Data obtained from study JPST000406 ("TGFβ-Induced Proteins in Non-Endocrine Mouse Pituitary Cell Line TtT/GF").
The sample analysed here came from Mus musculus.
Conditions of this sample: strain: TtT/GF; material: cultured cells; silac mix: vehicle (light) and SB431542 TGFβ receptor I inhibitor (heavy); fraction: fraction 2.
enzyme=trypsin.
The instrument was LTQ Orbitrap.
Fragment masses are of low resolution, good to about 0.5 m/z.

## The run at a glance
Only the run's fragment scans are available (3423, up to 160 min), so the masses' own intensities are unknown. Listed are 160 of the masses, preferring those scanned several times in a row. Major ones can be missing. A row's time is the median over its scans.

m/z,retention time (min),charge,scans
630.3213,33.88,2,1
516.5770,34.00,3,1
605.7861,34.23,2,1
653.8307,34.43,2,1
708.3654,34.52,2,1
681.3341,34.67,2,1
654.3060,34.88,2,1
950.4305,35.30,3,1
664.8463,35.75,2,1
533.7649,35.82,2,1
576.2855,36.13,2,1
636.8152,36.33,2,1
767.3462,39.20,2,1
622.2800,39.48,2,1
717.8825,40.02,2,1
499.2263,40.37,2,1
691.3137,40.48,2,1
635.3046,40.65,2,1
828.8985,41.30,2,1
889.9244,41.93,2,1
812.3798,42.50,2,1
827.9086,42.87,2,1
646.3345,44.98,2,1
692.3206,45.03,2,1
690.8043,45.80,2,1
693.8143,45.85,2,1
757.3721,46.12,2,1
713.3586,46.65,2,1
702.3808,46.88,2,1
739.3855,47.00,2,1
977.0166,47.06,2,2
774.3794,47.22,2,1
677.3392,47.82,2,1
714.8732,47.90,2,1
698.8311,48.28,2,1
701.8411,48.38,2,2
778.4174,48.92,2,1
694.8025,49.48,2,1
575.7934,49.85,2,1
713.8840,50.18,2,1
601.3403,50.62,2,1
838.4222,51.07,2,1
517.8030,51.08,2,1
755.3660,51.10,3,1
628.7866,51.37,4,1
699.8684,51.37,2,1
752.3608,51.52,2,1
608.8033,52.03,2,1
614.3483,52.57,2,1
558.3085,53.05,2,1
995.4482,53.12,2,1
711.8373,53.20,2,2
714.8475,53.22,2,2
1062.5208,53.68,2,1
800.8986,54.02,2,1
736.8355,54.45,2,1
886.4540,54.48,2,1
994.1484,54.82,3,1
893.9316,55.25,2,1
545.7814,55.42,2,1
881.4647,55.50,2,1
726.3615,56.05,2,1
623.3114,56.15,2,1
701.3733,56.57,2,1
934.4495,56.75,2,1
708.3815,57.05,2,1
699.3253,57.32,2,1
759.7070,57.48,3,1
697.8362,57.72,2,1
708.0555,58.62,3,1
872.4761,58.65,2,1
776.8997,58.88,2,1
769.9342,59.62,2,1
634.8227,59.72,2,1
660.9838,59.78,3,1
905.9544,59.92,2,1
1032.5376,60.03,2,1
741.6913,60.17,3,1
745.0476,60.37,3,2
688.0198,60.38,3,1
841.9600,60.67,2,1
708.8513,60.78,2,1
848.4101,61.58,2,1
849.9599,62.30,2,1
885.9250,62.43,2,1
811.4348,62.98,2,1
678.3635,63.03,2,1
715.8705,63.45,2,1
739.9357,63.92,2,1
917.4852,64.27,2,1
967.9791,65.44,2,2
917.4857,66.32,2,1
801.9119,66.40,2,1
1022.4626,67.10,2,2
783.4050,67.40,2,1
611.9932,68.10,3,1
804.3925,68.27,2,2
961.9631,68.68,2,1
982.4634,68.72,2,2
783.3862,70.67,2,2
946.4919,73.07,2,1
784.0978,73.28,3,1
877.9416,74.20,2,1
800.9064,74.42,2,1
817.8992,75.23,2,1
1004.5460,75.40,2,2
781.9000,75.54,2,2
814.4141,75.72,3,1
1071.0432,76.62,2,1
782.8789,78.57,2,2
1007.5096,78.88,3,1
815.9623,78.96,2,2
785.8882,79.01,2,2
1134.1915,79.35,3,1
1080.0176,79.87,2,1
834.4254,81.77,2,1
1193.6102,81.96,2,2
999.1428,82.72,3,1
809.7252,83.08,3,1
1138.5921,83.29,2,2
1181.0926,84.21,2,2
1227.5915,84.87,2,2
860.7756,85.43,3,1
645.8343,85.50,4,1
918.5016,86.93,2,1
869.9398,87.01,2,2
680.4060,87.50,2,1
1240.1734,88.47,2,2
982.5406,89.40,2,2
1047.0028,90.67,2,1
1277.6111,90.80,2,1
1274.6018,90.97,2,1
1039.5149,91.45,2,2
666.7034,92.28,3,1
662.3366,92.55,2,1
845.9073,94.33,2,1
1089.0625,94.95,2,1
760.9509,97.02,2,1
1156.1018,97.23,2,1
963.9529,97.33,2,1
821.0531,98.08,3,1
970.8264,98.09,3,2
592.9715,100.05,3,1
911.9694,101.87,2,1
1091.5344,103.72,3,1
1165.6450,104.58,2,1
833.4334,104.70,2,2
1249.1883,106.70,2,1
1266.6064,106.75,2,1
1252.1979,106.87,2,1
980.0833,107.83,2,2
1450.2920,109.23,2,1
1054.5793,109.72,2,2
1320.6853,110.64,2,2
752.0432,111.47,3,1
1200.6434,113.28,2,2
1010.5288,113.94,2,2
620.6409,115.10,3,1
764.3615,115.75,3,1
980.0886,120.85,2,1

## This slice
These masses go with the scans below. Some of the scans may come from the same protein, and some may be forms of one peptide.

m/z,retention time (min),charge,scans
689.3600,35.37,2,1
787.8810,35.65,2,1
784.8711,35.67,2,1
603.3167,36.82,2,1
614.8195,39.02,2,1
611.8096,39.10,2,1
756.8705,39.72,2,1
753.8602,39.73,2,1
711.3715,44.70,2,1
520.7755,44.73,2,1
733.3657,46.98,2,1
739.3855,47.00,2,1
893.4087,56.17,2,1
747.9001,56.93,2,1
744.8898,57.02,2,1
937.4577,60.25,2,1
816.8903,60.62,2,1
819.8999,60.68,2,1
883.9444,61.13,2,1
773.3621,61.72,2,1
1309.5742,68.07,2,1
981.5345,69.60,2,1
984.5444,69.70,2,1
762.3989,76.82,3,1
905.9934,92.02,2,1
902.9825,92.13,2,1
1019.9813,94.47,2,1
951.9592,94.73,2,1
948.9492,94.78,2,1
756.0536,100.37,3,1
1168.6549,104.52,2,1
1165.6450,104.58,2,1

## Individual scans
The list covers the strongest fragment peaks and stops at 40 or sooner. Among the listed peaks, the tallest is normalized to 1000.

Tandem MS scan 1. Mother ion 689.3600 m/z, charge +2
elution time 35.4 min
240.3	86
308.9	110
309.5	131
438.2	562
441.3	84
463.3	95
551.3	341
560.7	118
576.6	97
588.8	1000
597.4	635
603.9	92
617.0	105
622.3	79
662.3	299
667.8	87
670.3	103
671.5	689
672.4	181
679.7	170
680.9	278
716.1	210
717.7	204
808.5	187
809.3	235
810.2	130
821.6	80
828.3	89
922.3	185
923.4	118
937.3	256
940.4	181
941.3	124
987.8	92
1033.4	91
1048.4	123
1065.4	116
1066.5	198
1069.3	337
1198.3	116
Fragment matches: [(438.2, "y3 +EQR(+6.02)"), (551.3, "y4 +I"), (808.5, "y6 +QE"), (937.3, "y7 +E"), (1065.4, "y8 +Q"), (597.4, "y9 2+ +Q"), (441.3, "b4"), (940.4, "b8"), (1069.3, "b9 +E"), (662.3, "y5-H2O"), (1048.4, "y8-NH3"), (809.3, "b7-H2O"), (922.3, "b8-H2O"), (670.3, "a6"), (810.2, "b7-H2O iso1"), (941.3, "b8 iso1")]
Candidate peptides:
#1 ALQQEQEIEQR(+6.02) | 0.99

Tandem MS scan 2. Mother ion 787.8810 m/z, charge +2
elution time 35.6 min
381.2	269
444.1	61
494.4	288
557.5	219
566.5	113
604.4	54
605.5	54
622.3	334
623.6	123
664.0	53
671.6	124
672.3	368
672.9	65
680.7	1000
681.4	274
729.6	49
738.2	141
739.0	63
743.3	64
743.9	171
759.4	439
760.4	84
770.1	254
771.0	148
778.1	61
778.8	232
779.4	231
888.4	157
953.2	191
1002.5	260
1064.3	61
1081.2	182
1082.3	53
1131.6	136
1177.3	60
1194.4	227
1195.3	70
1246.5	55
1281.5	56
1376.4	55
Fragment matches: [(381.2, "y3 +SLR(+6.02)"), (494.4, "y4 +L"), (622.3, "y5 +Q"), (759.4, "y6 +H"), (888.4, "y7 +E"), (1002.5, "y8 +N"), (1131.6, "y9 +E"), (566.5, "y9 2+"), (1246.5, "y10 +D"), (623.6, "y10 2+"), (680.7, "y11 2+ +N"), (738.2, "y12 2+ +D"), (444.1, "b4"), (953.2, "b8"), (1081.2, "b9 +Q"), (1194.4, "b10 +L"), (1281.5, "b11 +S"), (604.4, "y5-H2O"), (1064.3, "b9-NH3"), (1177.3, "b10-NH3"), (1376.4, "b12-H2O"), (778.8, "precursor-H2O 2+"), (760.4, "y6 iso1"), (1082.3, "b9 iso1"), (1195.3, "b10 iso1")]
Candidate peptides:
#1 VDNDENEHQLSLR(+6.02) | 0.99

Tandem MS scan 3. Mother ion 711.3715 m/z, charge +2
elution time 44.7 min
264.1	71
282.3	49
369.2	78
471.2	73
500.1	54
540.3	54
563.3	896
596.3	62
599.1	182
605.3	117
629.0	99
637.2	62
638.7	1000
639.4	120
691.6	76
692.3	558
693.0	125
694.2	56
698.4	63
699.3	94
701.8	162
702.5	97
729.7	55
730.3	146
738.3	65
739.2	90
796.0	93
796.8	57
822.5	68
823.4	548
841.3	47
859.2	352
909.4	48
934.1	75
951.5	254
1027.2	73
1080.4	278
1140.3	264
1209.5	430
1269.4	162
Fragment matches: [(730.3, "y6"), (859.2, "y7 +E"), (1209.5, "y10 +HGR"), (605.3, "y10 2+"), (563.3, "b5"), (692.3, "b6 +E"), (841.3, "y7-H2O"), (596.3, "y10-H2O 2+"), (909.4, "b8-NH3"), (702.5, "precursor-H2O 2+")]
Candidate peptides:
#1 VLHGRESFTGYR | 0.90

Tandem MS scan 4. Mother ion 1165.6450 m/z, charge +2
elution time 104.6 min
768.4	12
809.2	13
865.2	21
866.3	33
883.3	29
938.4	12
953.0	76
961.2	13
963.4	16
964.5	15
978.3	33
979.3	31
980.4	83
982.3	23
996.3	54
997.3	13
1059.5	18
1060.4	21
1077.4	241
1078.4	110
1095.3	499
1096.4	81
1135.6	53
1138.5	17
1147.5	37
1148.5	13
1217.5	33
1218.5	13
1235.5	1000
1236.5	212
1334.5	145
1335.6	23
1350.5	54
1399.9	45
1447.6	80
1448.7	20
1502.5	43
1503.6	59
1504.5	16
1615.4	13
Fragment matches: [(980.4, "y8"), (1138.5, "y10 +GT"), (1235.5, "y11 +P"), (1334.5, "y12 +V"), (996.3, "b10"), (1095.3, "b11 +V"), (1350.5, "b14 +PGT"), (1217.5, "y11-H2O"), (978.3, "b10-H2O"), (1077.4, "b11-H2O or y20-H2O 2+"), (1447.6, "y13 or b15"), (997.3, "b10 iso1"), (1096.4, "b11 iso1"), (1236.5, "y11 iso1"), (1335.6, "y12 iso1")]
Candidate peptides:
#1 GTVLLADNVIVPGTPDFLAYVR | 0.90

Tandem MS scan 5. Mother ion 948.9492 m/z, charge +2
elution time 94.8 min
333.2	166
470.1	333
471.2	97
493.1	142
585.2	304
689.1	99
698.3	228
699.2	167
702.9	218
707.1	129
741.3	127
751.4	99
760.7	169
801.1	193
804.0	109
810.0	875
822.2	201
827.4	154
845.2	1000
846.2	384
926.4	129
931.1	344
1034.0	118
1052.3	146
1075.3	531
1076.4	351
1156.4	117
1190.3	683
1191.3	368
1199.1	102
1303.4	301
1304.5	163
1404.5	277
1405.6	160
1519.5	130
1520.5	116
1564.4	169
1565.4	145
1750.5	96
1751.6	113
Fragment matches: [(333.2, "y2 +WK"), (470.1, "y3 +H"), (585.2, "y4 +D"), (698.3, "y5 +L"), (845.2, "y6 +F"), (1075.3, "y8 +MV"), (1190.3, "y9 +D"), (1303.4, "y10 +L"), (1404.5, "y11 +T"), (702.9, "y11 2+"), (1519.5, "y12 +D"), (760.7, "y12 2+"), (810.0, "y13 2+ +V"), (493.1, "b4"), (707.1, "b6 +TL"), (822.2, "b7 +D"), (1052.3, "b9 +MV"), (1564.4, "b13"), (1750.5, "b14 +W"), (926.4, "y7-H2O"), (751.4, "y12-H2O 2+"), (689.1, "b6-H2O"), (471.2, "y3 iso1"), (846.2, "y6 iso1"), (1076.4, "y8 iso1"), (1191.3, "y9 iso1"), (1304.5, "y10 iso1"), (1405.6, "y11 iso1"), (1520.5, "y12 iso1"), (1565.4, "b13 iso1"), (1751.6, "b14 iso1")]
Candidate peptides:
#1 YDVDTLDMVFLDHWK | 0.99

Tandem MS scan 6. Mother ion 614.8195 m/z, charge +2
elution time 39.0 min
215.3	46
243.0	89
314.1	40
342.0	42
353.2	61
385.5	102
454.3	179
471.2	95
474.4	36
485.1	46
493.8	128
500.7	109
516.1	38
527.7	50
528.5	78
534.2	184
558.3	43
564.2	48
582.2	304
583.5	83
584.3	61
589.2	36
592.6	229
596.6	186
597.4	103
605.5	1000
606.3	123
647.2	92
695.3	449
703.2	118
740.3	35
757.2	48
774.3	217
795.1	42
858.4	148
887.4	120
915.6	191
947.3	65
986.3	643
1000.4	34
Fragment matches: [(454.3, "y4"), (582.2, "y5 +Q"), (695.3, "y6 +I"), (858.4, "y7 +Y"), (986.3, "y9 +AG"), (493.8, "y9 2+"), (558.3, "y10 2+ +E"), (243.0, "b2 +IE"), (314.1, "b3 +A"), (534.2, "b5 +GY"), (647.2, "b6 +I"), (564.2, "y5-H2O"), (516.1, "b5-H2O"), (757.2, "b7-H2O"), (915.6, "y8 or b9-H2O"), (605.5, "precursor-H2O 2+")]
Candidate peptides:
#1 IEAGYIQTGDR(+6.02) | 0.99

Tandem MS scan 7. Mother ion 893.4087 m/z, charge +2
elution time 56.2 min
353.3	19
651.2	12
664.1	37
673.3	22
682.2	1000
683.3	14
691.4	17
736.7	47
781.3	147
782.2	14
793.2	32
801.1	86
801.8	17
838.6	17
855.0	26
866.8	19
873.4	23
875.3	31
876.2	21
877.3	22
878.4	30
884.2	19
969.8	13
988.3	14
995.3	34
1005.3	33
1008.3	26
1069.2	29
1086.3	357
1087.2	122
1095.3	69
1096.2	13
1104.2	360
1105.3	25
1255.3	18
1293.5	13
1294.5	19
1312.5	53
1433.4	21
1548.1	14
Fragment matches: [(682.2, "y6"), (781.3, "y7 +V"), (1008.3, "y9 +LN"), (1095.3, "y10 +S"), (1312.5, "y12 +GC(+57.02)"), (736.7, "y13 2+ +C(+57.02)"), (793.2, "y14 2+ +L"), (1005.3, "b9"), (1104.2, "b10 +V"), (1433.4, "b13 +PTM"), (664.1, "y6-H2O"), (877.3, "y8-H2O"), (878.4, "y8-NH3"), (673.3, "b6-H2O"), (873.4, "b8-H2O"), (1086.3, "b10-H2O"), (683.3, "y6 iso1"), (782.2, "y7 iso1"), (1087.2, "b10-H2O iso1"), (1096.2, "y10 iso1"), (1105.3, "b10 iso1")]
Candidate peptides:
#1 EALC(+57.02)GC(+57.02)SLNVPTMDGR(+6.02) | 0.99

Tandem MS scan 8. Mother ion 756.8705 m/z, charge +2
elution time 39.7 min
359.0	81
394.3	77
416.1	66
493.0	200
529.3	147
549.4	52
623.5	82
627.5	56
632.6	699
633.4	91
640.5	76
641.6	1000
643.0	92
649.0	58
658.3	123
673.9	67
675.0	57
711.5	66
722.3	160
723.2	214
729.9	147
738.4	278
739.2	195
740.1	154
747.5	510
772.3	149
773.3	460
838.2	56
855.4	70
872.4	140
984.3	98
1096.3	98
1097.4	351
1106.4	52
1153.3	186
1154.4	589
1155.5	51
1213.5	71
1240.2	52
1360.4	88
Fragment matches: [(529.3, "y4"), (658.3, "y5 +E"), (773.3, "y6 +D"), (872.4, "y7 +V"), (1097.4, "y9 +PQ"), (549.4, "y9 2+"), (1154.4, "y10 +G"), (641.6, "y11 2+ +Q"), (359.0, "b3 +TEQ"), (416.1, "b4 +G"), (984.3, "b9"), (1213.5, "b11 +TQ"), (1360.4, "b12 +F"), (722.3, "b7-H2O"), (723.2, "b7-NH3"), (838.2, "b8-NH3"), (747.5, "precursor-H2O 2+"), (1155.5, "y10 iso1")]
Candidate peptides:
#1 TEQGPQVDETQFK(+6.02) | 0.99

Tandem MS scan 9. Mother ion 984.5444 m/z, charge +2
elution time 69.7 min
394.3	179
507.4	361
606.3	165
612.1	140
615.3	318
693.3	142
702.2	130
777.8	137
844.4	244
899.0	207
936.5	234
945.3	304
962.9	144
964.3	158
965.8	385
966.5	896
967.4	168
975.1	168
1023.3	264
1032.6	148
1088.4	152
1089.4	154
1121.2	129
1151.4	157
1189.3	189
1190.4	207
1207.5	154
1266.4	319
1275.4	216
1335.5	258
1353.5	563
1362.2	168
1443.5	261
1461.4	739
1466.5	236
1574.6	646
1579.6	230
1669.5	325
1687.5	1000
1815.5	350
Fragment matches: [(394.3, "y3 +IQK(+6.02)"), (507.4, "y4 +L"), (606.3, "y5 +V"), (693.3, "y6 +S"), (936.5, "y8 +DQ"), (1023.3, "y9 +S"), (1151.4, "y10 +Q"), (1266.4, "y11 +D"), (1353.5, "y12 +S"), (1466.5, "y13 +L"), (1579.6, "y14 +L"), (615.3, "b5"), (702.2, "b6 +S"), (945.3, "b8 +DQ"), (1275.4, "b11 +SDQ"), (1362.2, "b12 +S"), (1461.4, "b13 +V"), (1574.6, "b14 +L"), (1687.5, "b15 +I"), (1815.5, "b16 +Q"), (1335.5, "y12-H2O"), (1443.5, "b13-H2O"), (975.1, "precursor-H2O 2+")]
Candidate peptides:
#1 FIQLLSDQSDQSVLIQK(+6.02) | 0.99

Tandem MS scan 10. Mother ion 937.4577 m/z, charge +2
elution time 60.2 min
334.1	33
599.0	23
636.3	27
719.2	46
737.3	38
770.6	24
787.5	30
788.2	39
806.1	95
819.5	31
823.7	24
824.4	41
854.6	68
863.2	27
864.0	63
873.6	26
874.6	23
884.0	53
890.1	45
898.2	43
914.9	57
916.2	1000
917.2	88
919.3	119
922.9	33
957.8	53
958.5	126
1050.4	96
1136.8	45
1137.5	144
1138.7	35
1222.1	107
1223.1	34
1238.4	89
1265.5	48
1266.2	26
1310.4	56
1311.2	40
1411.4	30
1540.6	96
Fragment matches: [(334.1, "y2 +WE"), (916.2, "y8"), (1050.4, "y9 +K(+6.02)"), (1137.5, "y10 +S"), (1238.4, "y11 +T"), (636.3, "b5"), (737.3, "b6 +T"), (824.4, "b7 +S"), (958.5, "b8 +K(+6.02)"), (1310.4, "b12"), (1540.6, "b14 +TE"), (898.2, "y8-H2O"), (719.2, "b6-H2O"), (806.1, "b7-H2O"), (917.2, "y8 iso1"), (1311.2, "b12 iso1")]
Candidate peptides:
#1 IMYDLTSK(+6.02)PPGTTEWE | 0.99

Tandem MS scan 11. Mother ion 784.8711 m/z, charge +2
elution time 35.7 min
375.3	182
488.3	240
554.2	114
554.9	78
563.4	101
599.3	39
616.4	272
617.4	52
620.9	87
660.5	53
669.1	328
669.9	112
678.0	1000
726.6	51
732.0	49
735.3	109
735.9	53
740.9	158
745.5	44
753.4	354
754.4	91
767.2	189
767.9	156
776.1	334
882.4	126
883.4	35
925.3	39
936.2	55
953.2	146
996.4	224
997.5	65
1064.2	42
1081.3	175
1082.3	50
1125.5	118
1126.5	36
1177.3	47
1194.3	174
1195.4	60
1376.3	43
Against scan 2, this peptide measures about 6.02 Da lighter. Shared peaks include scan 2's b8, b9 and b10. Moved by the same mass: scan 2's y3 to 375.3, y4 to 488.3, y5 to 616.4, y6 to 753.4, y7 to 882.4.
Fragment matches: [(375.3, "y3 +SLR"), (488.3, "y4 +L"), (616.4, "y5 +Q"), (753.4, "y6 +H"), (882.4, "y7 +E"), (996.4, "y8 +N"), (1125.5, "y9 +E"), (563.4, "y9 2+"), (620.9, "y10 2+ +D"), (678.0, "y11 2+ +N"), (953.2, "b8"), (1081.3, "b9 +Q"), (1194.3, "b10 +L"), (599.3, "y5-NH3"), (554.2, "y9-H2O 2+"), (669.1, "b6-H2O"), (936.2, "b8-NH3"), (1064.2, "b9-NH3"), (1177.3, "b10-NH3"), (925.3, "a8"), (735.3, "y12 2+ or y6-H2O"), (776.1, "precursor-H2O 2+"), (617.4, "y5 iso1"), (754.4, "y6 iso1"), (883.4, "y7 iso1"), (997.5, "y8 iso1"), (1082.3, "b9 iso1"), (1126.5, "y9 iso1"), (1195.4, "b10 iso1")]
Candidate peptides:
#1 VDNDENEHQLSLR | 0.99

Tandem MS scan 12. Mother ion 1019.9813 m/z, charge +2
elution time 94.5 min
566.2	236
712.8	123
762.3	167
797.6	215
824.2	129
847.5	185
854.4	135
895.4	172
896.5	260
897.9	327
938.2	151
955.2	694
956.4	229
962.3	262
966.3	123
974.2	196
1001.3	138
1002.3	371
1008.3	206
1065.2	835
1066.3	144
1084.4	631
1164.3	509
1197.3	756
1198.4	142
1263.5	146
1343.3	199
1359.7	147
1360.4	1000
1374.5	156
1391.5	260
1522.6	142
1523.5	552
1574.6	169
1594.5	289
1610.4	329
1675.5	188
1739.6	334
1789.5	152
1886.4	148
Fragment matches: [(566.2, "y4"), (1084.4, "y8"), (1197.3, "y9 +I"), (1360.4, "y10 +Y"), (1523.5, "y11 +Y"), (762.3, "y11 2+"), (1594.5, "y12 +A"), (797.6, "y12 2+"), (854.4, "y13 2+ +L"), (897.9, "y14 2+ +S"), (962.3, "y15 2+ +E"), (1610.4, "b13"), (1739.6, "b14 +E"), (1886.4, "b15 +F"), (824.2, "b7-H2O or y6-NH3"), (955.2, "y7 or b8")]
Candidate peptides:
#1 DESLAYYIENQFHEFK(+6.02) | 0.99

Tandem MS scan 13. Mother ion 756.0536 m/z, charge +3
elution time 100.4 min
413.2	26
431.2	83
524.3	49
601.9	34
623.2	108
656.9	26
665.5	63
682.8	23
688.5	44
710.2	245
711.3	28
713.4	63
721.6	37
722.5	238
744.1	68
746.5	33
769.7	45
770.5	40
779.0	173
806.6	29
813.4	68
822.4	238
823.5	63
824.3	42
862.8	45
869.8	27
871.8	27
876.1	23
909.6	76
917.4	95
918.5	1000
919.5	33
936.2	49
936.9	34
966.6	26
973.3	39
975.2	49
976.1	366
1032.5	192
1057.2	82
Fragment matches: [(524.3, "y4"), (623.2, "y5 +V"), (710.2, "y6 +S"), (869.8, "y15 2+"), (918.5, "y16 2+ +P"), (976.1, "y17 2+ +D"), (1032.5, "y18 2+ +L"), (431.2, "b4"), (601.9, "b11 2+"), (722.5, "b13 2+ +QL"), (779.0, "b14 2+ +L"), (822.4, "b15 2+ +S"), (871.8, "b16 2+ +V"), (1057.2, "b19 2+ +EIE"), (711.3, "y6 iso1")]
Candidate peptides:
#1 DSLDPSFTHAMQLLSVEIEK(+6.02) | 0.99

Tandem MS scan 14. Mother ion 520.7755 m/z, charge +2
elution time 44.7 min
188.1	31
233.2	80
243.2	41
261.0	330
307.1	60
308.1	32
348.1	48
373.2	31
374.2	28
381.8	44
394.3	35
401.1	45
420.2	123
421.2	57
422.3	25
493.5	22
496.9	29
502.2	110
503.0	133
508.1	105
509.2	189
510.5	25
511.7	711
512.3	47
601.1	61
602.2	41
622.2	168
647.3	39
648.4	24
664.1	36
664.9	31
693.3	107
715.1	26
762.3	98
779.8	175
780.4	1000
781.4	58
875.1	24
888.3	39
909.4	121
Fragment matches: [(394.3, "y3 +QLK(+6.02)"), (509.2, "y4 +D"), (622.2, "y5 +L"), (693.3, "y6 +A"), (780.4, "y7 +S"), (909.4, "y8 +E"), (261.0, "b2 +ME"), (348.1, "b3 +S"), (647.3, "b6 +ALD"), (888.3, "b8 +QL"), (762.3, "y7-H2O"), (401.1, "b4-H2O"), (511.7, "precursor-H2O 2+"), (781.4, "y7 iso1")]
Candidate peptides:
#1 MESALDQLK(+6.02) | 0.99

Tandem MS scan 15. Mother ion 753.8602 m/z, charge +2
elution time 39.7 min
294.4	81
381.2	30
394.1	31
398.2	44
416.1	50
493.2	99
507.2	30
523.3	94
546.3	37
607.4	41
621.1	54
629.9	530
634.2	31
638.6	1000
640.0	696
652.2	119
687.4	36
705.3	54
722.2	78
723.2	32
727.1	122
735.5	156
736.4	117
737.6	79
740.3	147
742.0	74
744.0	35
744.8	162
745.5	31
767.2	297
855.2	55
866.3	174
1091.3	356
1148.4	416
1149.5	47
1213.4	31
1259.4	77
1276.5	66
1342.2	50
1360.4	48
Compared with scan 8, the neutral mass is about 6.02 Da lighter. Recurring here: that scan's b4, b11 and b12. Moved by the same mass: that scan's y4 to 523.3, y5 to 652.2, y6 to 767.2, y7 to 866.3, y9 to 1091.3.
Fragment matches: [(294.4, "y2 +FK"), (523.3, "y4 +TQ"), (652.2, "y5 +E"), (767.2, "y6 +D"), (866.3, "y7 +V"), (1091.3, "y9 +PQ"), (546.3, "y9 2+"), (1148.4, "y10 +G"), (1276.5, "y11 +Q"), (638.6, "y11 2+"), (416.1, "b4"), (740.3, "b7 +PQV"), (855.2, "b8 +D"), (1213.4, "b11 +ETQ"), (1360.4, "b12 +F"), (634.2, "y5-H2O"), (1259.4, "y11-NH3"), (629.9, "y11-H2O 2+"), (398.2, "b4-H2O"), (722.2, "b7-H2O"), (744.8, "precursor-H2O 2+"), (1149.5, "y10 iso1")]
Candidate peptides:
#1 TEQGPQVDETQFK | 0.99

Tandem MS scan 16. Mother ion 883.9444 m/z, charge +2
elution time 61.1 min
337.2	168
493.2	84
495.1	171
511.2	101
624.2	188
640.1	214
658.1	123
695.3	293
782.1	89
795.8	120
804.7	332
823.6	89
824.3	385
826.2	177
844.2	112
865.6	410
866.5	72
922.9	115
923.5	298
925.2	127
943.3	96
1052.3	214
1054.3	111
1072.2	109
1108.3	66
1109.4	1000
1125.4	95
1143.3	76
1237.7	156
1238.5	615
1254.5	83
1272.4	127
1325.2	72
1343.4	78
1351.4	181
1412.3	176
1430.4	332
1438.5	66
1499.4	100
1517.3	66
Fragment matches: [(695.3, "y5"), (824.3, "y6 +E"), (1109.4, "y9 +LGD"), (658.1, "b6"), (943.3, "b9 +LGD"), (640.1, "b6-H2O"), (1054.3, "b10-H2O")]
Candidate peptides:
#1 EQISVTLGDEMFNRK | 0.60

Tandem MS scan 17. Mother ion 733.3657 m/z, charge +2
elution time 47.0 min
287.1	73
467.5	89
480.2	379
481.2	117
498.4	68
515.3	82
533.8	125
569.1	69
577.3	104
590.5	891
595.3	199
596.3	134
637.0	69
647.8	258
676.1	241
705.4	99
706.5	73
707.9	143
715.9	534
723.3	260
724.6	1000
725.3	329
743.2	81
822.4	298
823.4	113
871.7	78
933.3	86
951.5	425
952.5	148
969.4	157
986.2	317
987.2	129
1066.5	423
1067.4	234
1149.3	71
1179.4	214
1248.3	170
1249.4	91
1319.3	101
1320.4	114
Fragment matches: [(480.2, "y4"), (595.3, "y5 +D"), (723.3, "y6 +K"), (822.4, "y7 +V"), (951.5, "y8 +E"), (1066.5, "y9 +D"), (533.8, "y9 2+"), (590.5, "y10 2+ +L"), (647.8, "y11 2+ +D"), (676.1, "y12 2+ +G"), (287.1, "b3 +NGD"), (515.3, "b5 +LD"), (743.2, "b7 +EV"), (986.2, "b9 +KD"), (1149.3, "b10 +Y"), (1248.3, "b11 +V"), (577.3, "y5-H2O"), (933.3, "y8-H2O"), (969.4, "b9-NH3"), (724.6, "precursor-H2O 2+"), (481.2, "y4 iso1"), (823.4, "y7 iso1"), (952.5, "y8 iso1"), (987.2, "b9 iso1"), (1067.4, "y9 iso1"), (1249.4, "b11 iso1")]
Candidate peptides:
#1 NGDLDEVKDYVAK | 0.99

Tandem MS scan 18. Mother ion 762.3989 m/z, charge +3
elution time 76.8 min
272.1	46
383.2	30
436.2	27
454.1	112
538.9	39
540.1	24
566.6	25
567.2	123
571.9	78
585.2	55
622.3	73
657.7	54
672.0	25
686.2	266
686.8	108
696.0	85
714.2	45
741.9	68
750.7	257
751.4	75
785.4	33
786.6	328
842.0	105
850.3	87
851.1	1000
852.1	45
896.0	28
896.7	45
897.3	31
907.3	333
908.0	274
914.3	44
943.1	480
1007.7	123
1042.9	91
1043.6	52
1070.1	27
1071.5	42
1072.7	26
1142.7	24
Fragment matches: [(1071.5, "y9"), (1142.7, "y10 +A"), (622.3, "y11 2+ +T"), (657.7, "y12 2+ +A"), (686.8, "y13 2+ +G"), (750.7, "y14 2+ +E"), (786.6, "y15 2+ +A"), (851.1, "y16 2+ +E"), (907.3, "y17 2+ +I"), (943.1, "y18 2+ +A"), (1007.7, "y19 2+ +E"), (1042.9, "y20 2+ +A"), (696.0, "y20 3+"), (272.1, "b3 +EAA"), (585.2, "b6 +EAI"), (714.2, "b7 +E"), (785.4, "b8 +A"), (914.3, "b9 +E"), (741.9, "y14-H2O 2+"), (842.0, "y16-H2O 2+"), (383.2, "b4-H2O"), (454.1, "b5-H2O"), (567.2, "b6-H2O")]
Candidate peptides:
#1 EAAEAIEAEGATAPLTELLHSR(+6.02) | 0.99

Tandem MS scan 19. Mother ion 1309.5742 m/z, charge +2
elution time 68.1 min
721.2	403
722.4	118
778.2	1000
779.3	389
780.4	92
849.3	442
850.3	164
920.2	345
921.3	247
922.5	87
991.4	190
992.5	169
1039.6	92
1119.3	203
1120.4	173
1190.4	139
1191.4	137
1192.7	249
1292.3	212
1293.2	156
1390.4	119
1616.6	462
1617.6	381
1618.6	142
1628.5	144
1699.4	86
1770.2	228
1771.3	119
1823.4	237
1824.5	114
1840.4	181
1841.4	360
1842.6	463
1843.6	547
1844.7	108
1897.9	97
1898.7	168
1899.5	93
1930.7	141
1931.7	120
Fragment matches: [(721.2, "y6"), (778.2, "y7 +G"), (849.3, "y8 +A"), (920.2, "y9 +A"), (991.4, "y10 +A"), (1119.3, "y11 +Q"), (1190.4, "y12 +A"), (1390.4, "y14 +AE"), (1616.6, "y16 +PE"), (1842.6, "y18 +PE"), (1192.7, "y22 2+"), (779.3, "y7 iso1"), (850.3, "y8 iso1"), (921.3, "y9 iso1"), (1120.4, "y11 iso1"), (1617.6, "y16 iso1"), (1843.6, "y18 iso1")]
Candidate peptides:
#1 FSFC(+57.02)FSPEPEAEAQAAAGPGPC(+57.02)ER(+6.02) | 0.90

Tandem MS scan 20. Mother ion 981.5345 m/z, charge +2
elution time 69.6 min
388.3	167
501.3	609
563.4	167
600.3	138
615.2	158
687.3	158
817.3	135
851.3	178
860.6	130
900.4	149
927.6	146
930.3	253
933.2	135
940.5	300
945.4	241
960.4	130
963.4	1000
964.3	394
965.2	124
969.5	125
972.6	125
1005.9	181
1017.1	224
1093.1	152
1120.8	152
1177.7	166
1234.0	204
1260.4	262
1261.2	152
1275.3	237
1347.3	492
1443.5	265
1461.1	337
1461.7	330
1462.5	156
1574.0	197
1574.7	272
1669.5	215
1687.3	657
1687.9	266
Against scan 9, this peptide measures about 6.02 Da lighter. The peaks in common include scan 9's b5, b8, b11, b13, b14 and b15. Moved by the same mass: scan 9's y3 to 388.3, y4 to 501.3, y5 to 600.3, y6 to 687.3, y8 to 930.3.
Fragment matches: [(388.3, "y3 +IQK"), (501.3, "y4 +L"), (600.3, "y5 +V"), (687.3, "y6 +S"), (930.3, "y8 +DQ"), (1260.4, "y11 +DQS"), (1347.3, "y12 +S"), (1461.1, "y13 +L"), (851.3, "y15 2+ +QL"), (615.2, "b5"), (817.3, "b7 +SD"), (945.4, "b8 +Q"), (1275.3, "b11 +SDQ"), (1461.7, "b13 +SV"), (1574.7, "b14 +L"), (1687.9, "b15 +I"), (1443.5, "b13-H2O or y13-NH3"), (972.6, "precursor-H2O 2+"), (1462.5, "b13 iso1")]
Candidate peptides:
#1 FIQLLSDQSDQSVLIQK | 0.99

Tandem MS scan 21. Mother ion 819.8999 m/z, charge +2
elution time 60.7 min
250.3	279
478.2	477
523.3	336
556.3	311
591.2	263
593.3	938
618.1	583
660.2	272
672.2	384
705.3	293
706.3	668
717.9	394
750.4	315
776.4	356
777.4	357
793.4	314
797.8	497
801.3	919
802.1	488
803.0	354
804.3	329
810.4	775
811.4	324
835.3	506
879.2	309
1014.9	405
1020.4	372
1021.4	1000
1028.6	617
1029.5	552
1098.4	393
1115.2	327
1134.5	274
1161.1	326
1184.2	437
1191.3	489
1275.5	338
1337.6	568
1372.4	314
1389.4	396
Fragment matches: [(250.3, "y2 +PK(+6.02)"), (478.2, "y4 +NN"), (593.3, "y5 +D"), (706.3, "y6 +I"), (835.3, "y7 +E"), (1021.4, "y8 +W"), (1134.5, "y9 +L"), (1191.3, "y10 +G"), (717.9, "y12 2+ +NE"), (618.1, "b6"), (804.3, "b7 +W"), (1275.5, "b11"), (1389.4, "b12 +N")]
Candidate peptides:
#1 GFNEGLWEIDNNPK(+6.02) | 0.99

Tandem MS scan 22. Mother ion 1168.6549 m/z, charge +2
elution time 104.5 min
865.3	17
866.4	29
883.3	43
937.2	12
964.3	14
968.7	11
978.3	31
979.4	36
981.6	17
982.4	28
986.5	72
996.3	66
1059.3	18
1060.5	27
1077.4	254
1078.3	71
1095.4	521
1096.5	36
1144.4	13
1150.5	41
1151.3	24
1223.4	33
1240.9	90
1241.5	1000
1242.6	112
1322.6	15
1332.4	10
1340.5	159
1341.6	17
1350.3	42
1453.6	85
Against scan 4, this peptide measures about 6.02 Da heavier. The peaks in common include that scan's b10 and b11. Moved by the same mass: scan 4's y8 to 986.5, y10 to 1144.4, y11 to 1241.5, y12 to 1340.5.
Fragment matches: [(986.5, "y8"), (1144.4, "y10 +GT"), (1241.5, "y11 +P"), (1340.5, "y12 +V"), (1453.6, "y13 +I"), (883.3, "b9"), (996.3, "b10 +I"), (1095.4, "b11 +V"), (1223.4, "y11-H2O"), (865.3, "b9-H2O"), (978.3, "b10-H2O"), (979.4, "b10-NH3"), (1077.4, "b11-H2O"), (1096.5, "b11 iso1"), (1242.6, "y11 iso1"), (1341.6, "y12 iso1")]
Candidate peptides:
#1 GTVLLADNVIVPGTPDFLAYVR(+6.02) | 0.60

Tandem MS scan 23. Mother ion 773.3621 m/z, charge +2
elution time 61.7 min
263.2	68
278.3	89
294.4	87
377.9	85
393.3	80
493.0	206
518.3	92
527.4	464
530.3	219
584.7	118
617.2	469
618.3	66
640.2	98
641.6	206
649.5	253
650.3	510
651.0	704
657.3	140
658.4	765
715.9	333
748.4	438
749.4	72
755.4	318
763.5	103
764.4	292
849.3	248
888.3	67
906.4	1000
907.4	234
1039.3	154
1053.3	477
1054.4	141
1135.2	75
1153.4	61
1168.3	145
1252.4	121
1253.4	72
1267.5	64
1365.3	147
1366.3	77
Fragment matches: [(393.3, "y3 +VIR(+6.02)"), (530.3, "y4 +H"), (617.2, "y5 +S"), (748.4, "y6 +M"), (849.3, "y7 +T"), (906.4, "y8 +G"), (1053.3, "y9 +F"), (527.4, "y9 2+"), (1168.3, "y10 +D"), (584.7, "y10 2+"), (658.4, "y11 2+ +F"), (715.9, "y12 2+ +D"), (377.9, "b3 +DDF"), (493.0, "b4 +D"), (640.2, "b5 +F"), (1153.4, "b10"), (1252.4, "b11 +V"), (1365.3, "b12 +I"), (888.3, "y8-H2O"), (518.3, "y9-H2O 2+"), (649.5, "y11-H2O 2+"), (1135.2, "b10-H2O"), (764.4, "precursor-H2O 2+"), (618.3, "y5 iso1"), (749.4, "y6 iso1"), (907.4, "y8 iso1"), (1054.4, "y9 iso1"), (1253.4, "b11 iso1"), (1366.3, "b12 iso1")]
Candidate peptides:
#1 DDFDFGTMSHVIR(+6.02) | 0.99

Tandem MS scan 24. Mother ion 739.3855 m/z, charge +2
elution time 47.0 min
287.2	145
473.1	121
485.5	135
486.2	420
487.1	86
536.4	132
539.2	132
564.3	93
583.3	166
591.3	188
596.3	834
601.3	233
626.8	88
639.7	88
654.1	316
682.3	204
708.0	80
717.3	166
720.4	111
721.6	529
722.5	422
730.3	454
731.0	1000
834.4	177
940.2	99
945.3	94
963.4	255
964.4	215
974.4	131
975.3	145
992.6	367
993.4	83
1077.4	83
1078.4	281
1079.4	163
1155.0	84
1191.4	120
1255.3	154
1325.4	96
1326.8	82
Against scan 17, the neutral mass is about 12.04 Da heavier. The peaks in common include scan 17's b3. Shifted by that mass, divided by the ion's charge: that scan's y7 to 834.4, y8 to 963.4, y9 to 1078.4, y10 2+ to 596.3, y11 2+ to 654.1.
Fragment matches: [(486.2, "y4"), (601.3, "y5 +D"), (834.4, "y7 +VK(+6.02)"), (963.4, "y8 +E"), (1078.4, "y9 +D"), (1191.4, "y10 +L"), (596.3, "y10 2+"), (654.1, "y11 2+ +D"), (682.3, "y12 2+ +G"), (287.2, "b3 +NGD"), (992.6, "b9"), (1325.4, "b12 +YVA"), (583.3, "y5-H2O"), (717.3, "y6-H2O"), (974.4, "b9-H2O"), (975.3, "b9-NH3"), (730.3, "precursor-H2O 2+"), (993.4, "b9 iso1"), (1079.4, "y9 iso1")]
Candidate peptides:
#1 NGDLDEVK(+6.02)DYVAK(+6.02) | 0.99

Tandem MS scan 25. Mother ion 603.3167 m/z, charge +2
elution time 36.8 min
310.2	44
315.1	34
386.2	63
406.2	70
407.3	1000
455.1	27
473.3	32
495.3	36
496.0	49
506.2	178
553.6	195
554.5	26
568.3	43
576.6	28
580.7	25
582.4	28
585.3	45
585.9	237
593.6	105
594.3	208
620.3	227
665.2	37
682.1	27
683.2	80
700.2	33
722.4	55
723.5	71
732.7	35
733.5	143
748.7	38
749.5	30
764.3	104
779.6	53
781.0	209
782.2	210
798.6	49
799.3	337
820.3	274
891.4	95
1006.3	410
Fragment matches: [(310.2, "y2 +ER(+6.02)"), (407.3, "y3 +P"), (506.2, "y4 +V"), (620.3, "y5 +N"), (733.5, "y6 +L"), (820.3, "y7 +S"), (891.4, "y8 +A"), (1006.3, "y9 +D"), (315.1, "b3 +AQD"), (386.2, "b4 +A"), (473.3, "b5 +S"), (700.2, "b7 +LN"), (799.3, "b8 +V"), (455.1, "b5-H2O"), (568.3, "b6-H2O"), (683.2, "b7-NH3"), (782.2, "b8-NH3"), (594.3, "precursor-H2O 2+")]
Candidate peptides:
#1 AQDASLNVPER(+6.02) | 0.99

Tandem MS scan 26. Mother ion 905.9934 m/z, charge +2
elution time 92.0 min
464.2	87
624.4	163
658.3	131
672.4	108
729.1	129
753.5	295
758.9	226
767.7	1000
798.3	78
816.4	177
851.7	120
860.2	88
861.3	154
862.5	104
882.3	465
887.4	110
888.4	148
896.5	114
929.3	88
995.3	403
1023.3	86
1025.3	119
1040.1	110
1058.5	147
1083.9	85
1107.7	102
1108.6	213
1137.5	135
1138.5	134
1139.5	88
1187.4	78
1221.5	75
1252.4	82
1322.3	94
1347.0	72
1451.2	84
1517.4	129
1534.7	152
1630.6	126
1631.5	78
Fragment matches: [(464.2, "y4"), (624.4, "y5 +C(+57.02)"), (753.5, "y6 +E"), (882.3, "y7 +E"), (995.3, "y8 +L"), (1108.6, "y9 +L"), (1221.5, "y10 +L"), (1534.7, "y13 +PDT"), (767.7, "y13 2+"), (816.4, "b7"), (929.3, "b8 +L"), (1058.5, "b9 +E"), (1187.4, "b10 +E"), (1630.6, "b14"), (758.9, "y13-H2O 2+"), (798.3, "b7-H2O"), (1631.5, "b14 iso1")]
Candidate peptides:
#1 YLPDTLLLEEC(+57.02)GLLR(+6.02) | 0.99

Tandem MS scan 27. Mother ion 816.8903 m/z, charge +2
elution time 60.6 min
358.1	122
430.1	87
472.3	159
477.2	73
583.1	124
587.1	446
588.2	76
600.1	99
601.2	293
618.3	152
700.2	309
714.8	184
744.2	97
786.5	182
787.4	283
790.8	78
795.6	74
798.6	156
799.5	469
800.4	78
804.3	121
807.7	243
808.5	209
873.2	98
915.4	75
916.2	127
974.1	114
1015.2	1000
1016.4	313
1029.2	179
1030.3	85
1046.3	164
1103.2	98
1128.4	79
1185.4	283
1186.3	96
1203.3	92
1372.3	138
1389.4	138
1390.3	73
Against scan 21, this peptide measures about 6.02 Da lighter. Recurring here: that scan's b6, b7 and b12. Shifted by that mass: that scan's y4 to 472.3, y5 to 587.1, y6 to 700.2, y8 to 1015.2, y9 to 1128.4.
Fragment matches: [(358.1, "y3 +NPK"), (472.3, "y4 +N"), (587.1, "y5 +D"), (700.2, "y6 +I"), (1015.2, "y8 +WE"), (1128.4, "y9 +L"), (1185.4, "y10 +G"), (714.8, "y12 2+ +NE"), (618.3, "b6"), (804.3, "b7 +W"), (1046.3, "b9 +EI"), (1389.4, "b12 +DNN"), (430.1, "b4-H2O"), (600.1, "b6-H2O"), (601.2, "b6-NH3"), (915.4, "b8-H2O"), (916.2, "b8-NH3"), (1029.2, "b9-NH3"), (1372.3, "b12-NH3"), (477.2, "a5"), (807.7, "precursor-H2O 2+"), (588.2, "y5 iso1"), (1016.4, "y8 iso1"), (1030.3, "b9-NH3 iso1"), (1186.3, "y10 iso1"), (1390.3, "b12 iso1")]
Candidate peptides:
#1 GFNEGLWEIDNNPK | 0.99

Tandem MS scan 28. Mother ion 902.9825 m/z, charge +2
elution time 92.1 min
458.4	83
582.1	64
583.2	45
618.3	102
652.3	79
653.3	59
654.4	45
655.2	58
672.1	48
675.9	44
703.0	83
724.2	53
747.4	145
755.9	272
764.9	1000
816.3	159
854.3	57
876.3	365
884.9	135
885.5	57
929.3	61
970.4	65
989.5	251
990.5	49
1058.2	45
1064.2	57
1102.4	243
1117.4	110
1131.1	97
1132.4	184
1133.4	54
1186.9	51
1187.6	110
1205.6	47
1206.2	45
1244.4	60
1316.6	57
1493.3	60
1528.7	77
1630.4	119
Against scan 26, this peptide measures about 6.02 Da lighter. The peaks in common include that scan's b7, b8 and b10. Moved by the same mass: that scan's y4 to 458.4, y5 to 618.3, y6 to 747.4, y7 to 876.3, y8 to 989.5.
Fragment matches: [(458.4, "y4"), (618.3, "y5 +C(+57.02)"), (747.4, "y6 +E"), (876.3, "y7 +E"), (989.5, "y8 +L"), (1102.4, "y9 +L"), (1316.6, "y11 +TL"), (1528.7, "y13 +PD"), (764.9, "y13 2+"), (703.0, "b6"), (816.3, "b7 +L"), (929.3, "b8 +L"), (1187.6, "b10 +EE"), (755.9, "y13-H2O 2+"), (990.5, "y8 iso1")]
Candidate peptides:
#1 YLPDTLLLEEC(+57.02)GLLR | 0.99

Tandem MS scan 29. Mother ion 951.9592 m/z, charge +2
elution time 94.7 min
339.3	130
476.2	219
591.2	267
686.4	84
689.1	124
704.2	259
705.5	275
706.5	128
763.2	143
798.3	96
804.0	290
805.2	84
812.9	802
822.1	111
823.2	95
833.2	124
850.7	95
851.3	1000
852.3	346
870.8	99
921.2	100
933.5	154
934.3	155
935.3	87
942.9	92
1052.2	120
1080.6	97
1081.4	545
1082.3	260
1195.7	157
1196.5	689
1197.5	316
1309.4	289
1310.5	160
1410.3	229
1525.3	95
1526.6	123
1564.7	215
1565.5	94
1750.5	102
Relative to scan 5, this peptide measures about 6.02 Da heavier. The peaks in common include scan 5's b7, b9, b13 and b14. Moved by the same mass: scan 5's y2 to 339.3, y3 to 476.2, y4 to 591.2, y5 to 704.2, y6 to 851.3.
Fragment matches: [(339.3, "y2 +WK(+6.02)"), (476.2, "y3 +H"), (591.2, "y4 +D"), (704.2, "y5 +L"), (851.3, "y6 +F"), (1081.4, "y8 +MV"), (1196.5, "y9 +D"), (1309.4, "y10 +L"), (763.2, "y12 2+ +DT"), (812.9, "y13 2+ +V"), (870.8, "y14 2+ +D"), (822.1, "b7"), (1052.2, "b9 +MV"), (1564.7, "b13"), (1750.5, "b14 +W"), (686.4, "y5-H2O"), (833.2, "y6-H2O"), (933.5, "y7-NH3"), (689.1, "b6-H2O"), (942.9, "precursor-H2O 2+"), (852.3, "y6 iso1"), (1082.3, "y8 iso1"), (1197.5, "y9 iso1"), (1310.5, "y10 iso1"), (1565.5, "b13 iso1")]
Candidate peptides:
#1 YDVDTLDMVFLDHWK(+6.02) | 0.99

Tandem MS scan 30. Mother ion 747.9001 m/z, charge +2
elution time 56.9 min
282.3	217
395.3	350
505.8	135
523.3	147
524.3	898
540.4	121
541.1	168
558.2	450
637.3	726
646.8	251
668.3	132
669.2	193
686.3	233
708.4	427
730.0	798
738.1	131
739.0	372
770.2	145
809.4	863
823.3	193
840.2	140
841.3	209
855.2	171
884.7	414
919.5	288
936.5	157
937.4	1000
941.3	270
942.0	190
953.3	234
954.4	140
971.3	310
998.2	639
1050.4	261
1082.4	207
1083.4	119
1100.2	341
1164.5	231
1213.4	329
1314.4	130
Fragment matches: [(282.3, "y2 +TR(+6.02)"), (395.3, "y3 +L"), (524.3, "y4 +E"), (637.3, "y5 +L"), (708.4, "y6 +A"), (809.4, "y7 +T"), (937.4, "y8 +Q"), (1050.4, "y9 +L"), (1164.5, "y10 +N"), (646.8, "y11 2+ +Q"), (558.2, "b5"), (686.3, "b6 +Q"), (971.3, "b9 +TAL"), (1213.4, "b11 +EL"), (1314.4, "b12 +T"), (919.5, "y8-H2O"), (541.1, "b5-NH3"), (668.3, "b6-H2O"), (669.2, "b6-NH3"), (770.2, "b7-NH3"), (840.2, "b8-H2O"), (841.3, "b8-NH3"), (953.3, "b9-H2O"), (1082.4, "b10-H2O"), (739.0, "precursor-H2O 2+")]
Candidate peptides:
#1 SDQNLQTALELTR(+6.02) | 0.99

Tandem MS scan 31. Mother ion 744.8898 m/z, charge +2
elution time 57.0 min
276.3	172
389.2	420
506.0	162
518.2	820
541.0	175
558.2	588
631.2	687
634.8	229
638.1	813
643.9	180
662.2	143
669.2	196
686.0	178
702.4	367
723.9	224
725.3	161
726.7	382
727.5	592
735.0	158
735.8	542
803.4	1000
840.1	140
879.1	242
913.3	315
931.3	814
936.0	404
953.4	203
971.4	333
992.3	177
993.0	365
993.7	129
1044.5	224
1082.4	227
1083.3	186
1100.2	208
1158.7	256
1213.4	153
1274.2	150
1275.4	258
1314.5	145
Compared with scan 30, this peptide measures about 6.02 Da lighter. Shared peaks include that scan's b5, b9, b11 and b12. Moved by the same mass: scan 30's y2 to 276.3, y3 to 389.2, y4 to 518.2, y5 to 631.2, y6 to 702.4.
Fragment matches: [(276.3, "y2 +TR"), (389.2, "y3 +L"), (518.2, "y4 +E"), (631.2, "y5 +L"), (702.4, "y6 +A"), (803.4, "y7 +T"), (931.3, "y8 +Q"), (1044.5, "y9 +L"), (1158.7, "y10 +N"), (643.9, "y11 2+ +Q"), (558.2, "b5"), (971.4, "b9"), (1213.4, "b11 +EL"), (1314.5, "b12 +T"), (634.8, "y11-H2O 2+"), (541.0, "b5-NH3"), (669.2, "b6-NH3"), (953.4, "b9-H2O"), (1082.4, "b10-H2O"), (735.8, "precursor-H2O 2+"), (1083.3, "b10-H2O iso1")]
Candidate peptides:
#1 SDQNLQTALELTR | 0.99

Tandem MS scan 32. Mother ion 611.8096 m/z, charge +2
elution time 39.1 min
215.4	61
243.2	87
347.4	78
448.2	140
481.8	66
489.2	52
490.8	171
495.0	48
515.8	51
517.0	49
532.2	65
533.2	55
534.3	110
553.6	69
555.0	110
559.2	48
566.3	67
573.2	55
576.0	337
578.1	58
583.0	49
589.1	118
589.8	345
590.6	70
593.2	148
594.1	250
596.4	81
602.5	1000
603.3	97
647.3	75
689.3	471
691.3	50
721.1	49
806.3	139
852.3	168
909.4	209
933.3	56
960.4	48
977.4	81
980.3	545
Compared with scan 6, this peptide measures about 6.02 Da lighter. The peaks in common include scan 6's b2, b5 and b6. Shifted by that mass: that scan's y4 to 448.2, y5 to 576.0, y6 to 689.3, y7 to 852.3, y9 to 980.3.
Fragment matches: [(347.4, "y3 +GDR"), (448.2, "y4 +T"), (576.0, "y5 +Q"), (689.3, "y6 +I"), (852.3, "y7 +Y"), (909.4, "y8 +G"), (980.3, "y9 +A"), (490.8, "y9 2+"), (243.2, "b2 +IE"), (534.3, "b5 +AGY"), (647.3, "b6 +I"), (933.3, "b9 +QTG"), (559.2, "y5-NH3"), (602.5, "precursor-H2O 2+")]
Candidate peptides:
#1 IEAGYIQTGDR | 0.99

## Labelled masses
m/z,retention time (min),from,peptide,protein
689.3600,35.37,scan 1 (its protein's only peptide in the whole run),ALQQEQEIEQR(+6.02),Gatad2b (rests on one peptide)
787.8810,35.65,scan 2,VDNDENEHQLSLR(+6.02),Npm1
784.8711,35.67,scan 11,VDNDENEHQLSLR,Npm1
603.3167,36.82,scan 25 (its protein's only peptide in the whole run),AQDASLNVPER(+6.02),Mybbp1a (rests on one peptide)
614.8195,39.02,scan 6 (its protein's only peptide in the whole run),IEAGYIQTGDR(+6.02),Hbs1l (rests on one peptide)
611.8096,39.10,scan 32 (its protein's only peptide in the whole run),IEAGYIQTGDR,Hbs1l (rests on one peptide)
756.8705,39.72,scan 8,TEQGPQVDETQFK(+6.02),Aldh2
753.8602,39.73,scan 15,TEQGPQVDETQFK,Aldh2
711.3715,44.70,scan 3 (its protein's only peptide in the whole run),VLHGRESFTGYR,Tmlhe (rests on one peptide)
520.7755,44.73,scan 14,MESALDQLK(+6.02),Taldo1
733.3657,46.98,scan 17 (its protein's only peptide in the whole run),NGDLDEVKDYVAK,Mtpn (rests on one peptide)
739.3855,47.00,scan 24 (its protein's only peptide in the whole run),NGDLDEVK(+6.02)DYVAK(+6.02),Mtpn (rests on one peptide)
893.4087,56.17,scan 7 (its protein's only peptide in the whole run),EALC(+57.02)GC(+57.02)SLNVPTMDGR(+6.02),Dnajb4 (rests on one peptide)
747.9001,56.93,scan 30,SDQNLQTALELTR(+6.02),Ipo7
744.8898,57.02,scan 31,SDQNLQTALELTR,Ipo7
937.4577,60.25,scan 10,IMYDLTSK(+6.02)PPGTTEWE,Gmps
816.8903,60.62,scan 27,GFNEGLWEIDNNPK,Psip1
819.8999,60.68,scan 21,GFNEGLWEIDNNPK(+6.02),Psip1
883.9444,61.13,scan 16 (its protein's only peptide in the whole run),EQISVTLGDEMFNRK (uncertain),"Flacc1, if the peptide is right (rests on one peptide)"
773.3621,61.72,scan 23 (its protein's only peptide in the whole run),DDFDFGTMSHVIR(+6.02),Nnt (rests on one peptide)
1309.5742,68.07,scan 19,FSFC(+57.02)FSPEPEAEAQAAAGPGPC(+57.02)ER(+6.02),Sqstm1
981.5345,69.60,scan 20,FIQLLSDQSDQSVLIQK,Ipo7
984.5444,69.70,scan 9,FIQLLSDQSDQSVLIQK(+6.02),Ipo7
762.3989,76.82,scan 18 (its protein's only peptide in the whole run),EAAEAIEAEGATAPLTELLHSR(+6.02),Ctnnb1 (rests on one peptide)
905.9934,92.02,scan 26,YLPDTLLLEEC(+57.02)GLLR(+6.02),Comt
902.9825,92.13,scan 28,YLPDTLLLEEC(+57.02)GLLR,Comt
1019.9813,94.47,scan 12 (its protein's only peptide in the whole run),DESLAYYIENQFHEFK(+6.02),Tfrc (rests on one peptide)
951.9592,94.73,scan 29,YDVDTLDMVFLDHWK(+6.02),Comt
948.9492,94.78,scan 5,YDVDTLDMVFLDHWK,Comt
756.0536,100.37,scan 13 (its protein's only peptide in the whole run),DSLDPSFTHAMQLLSVEIEK(+6.02),Khdrbs1 (rests on one peptide)
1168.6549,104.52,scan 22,GTVLLADNVIVPGTPDFLAYVR(+6.02) (uncertain),"Comt, if the peptide is right"
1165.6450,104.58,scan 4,GTVLLADNVIVPGTPDFLAYVR,Comt

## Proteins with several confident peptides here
- Scans 4, 5, 26, 28 and 29: 3 peptides of Catechol O-methyltransferase (Comt, O88587). These scans cover residues 173-187, 190-204 and 206-227 of its 265 residues. Scan 22 may belong here too.
- Scans 9, 20, 30 and 31: 2 peptides of Importin-7 (Ipo7, Q9EPL8). These scans cover residues 185-201 and 490-502 of its 1038 residues.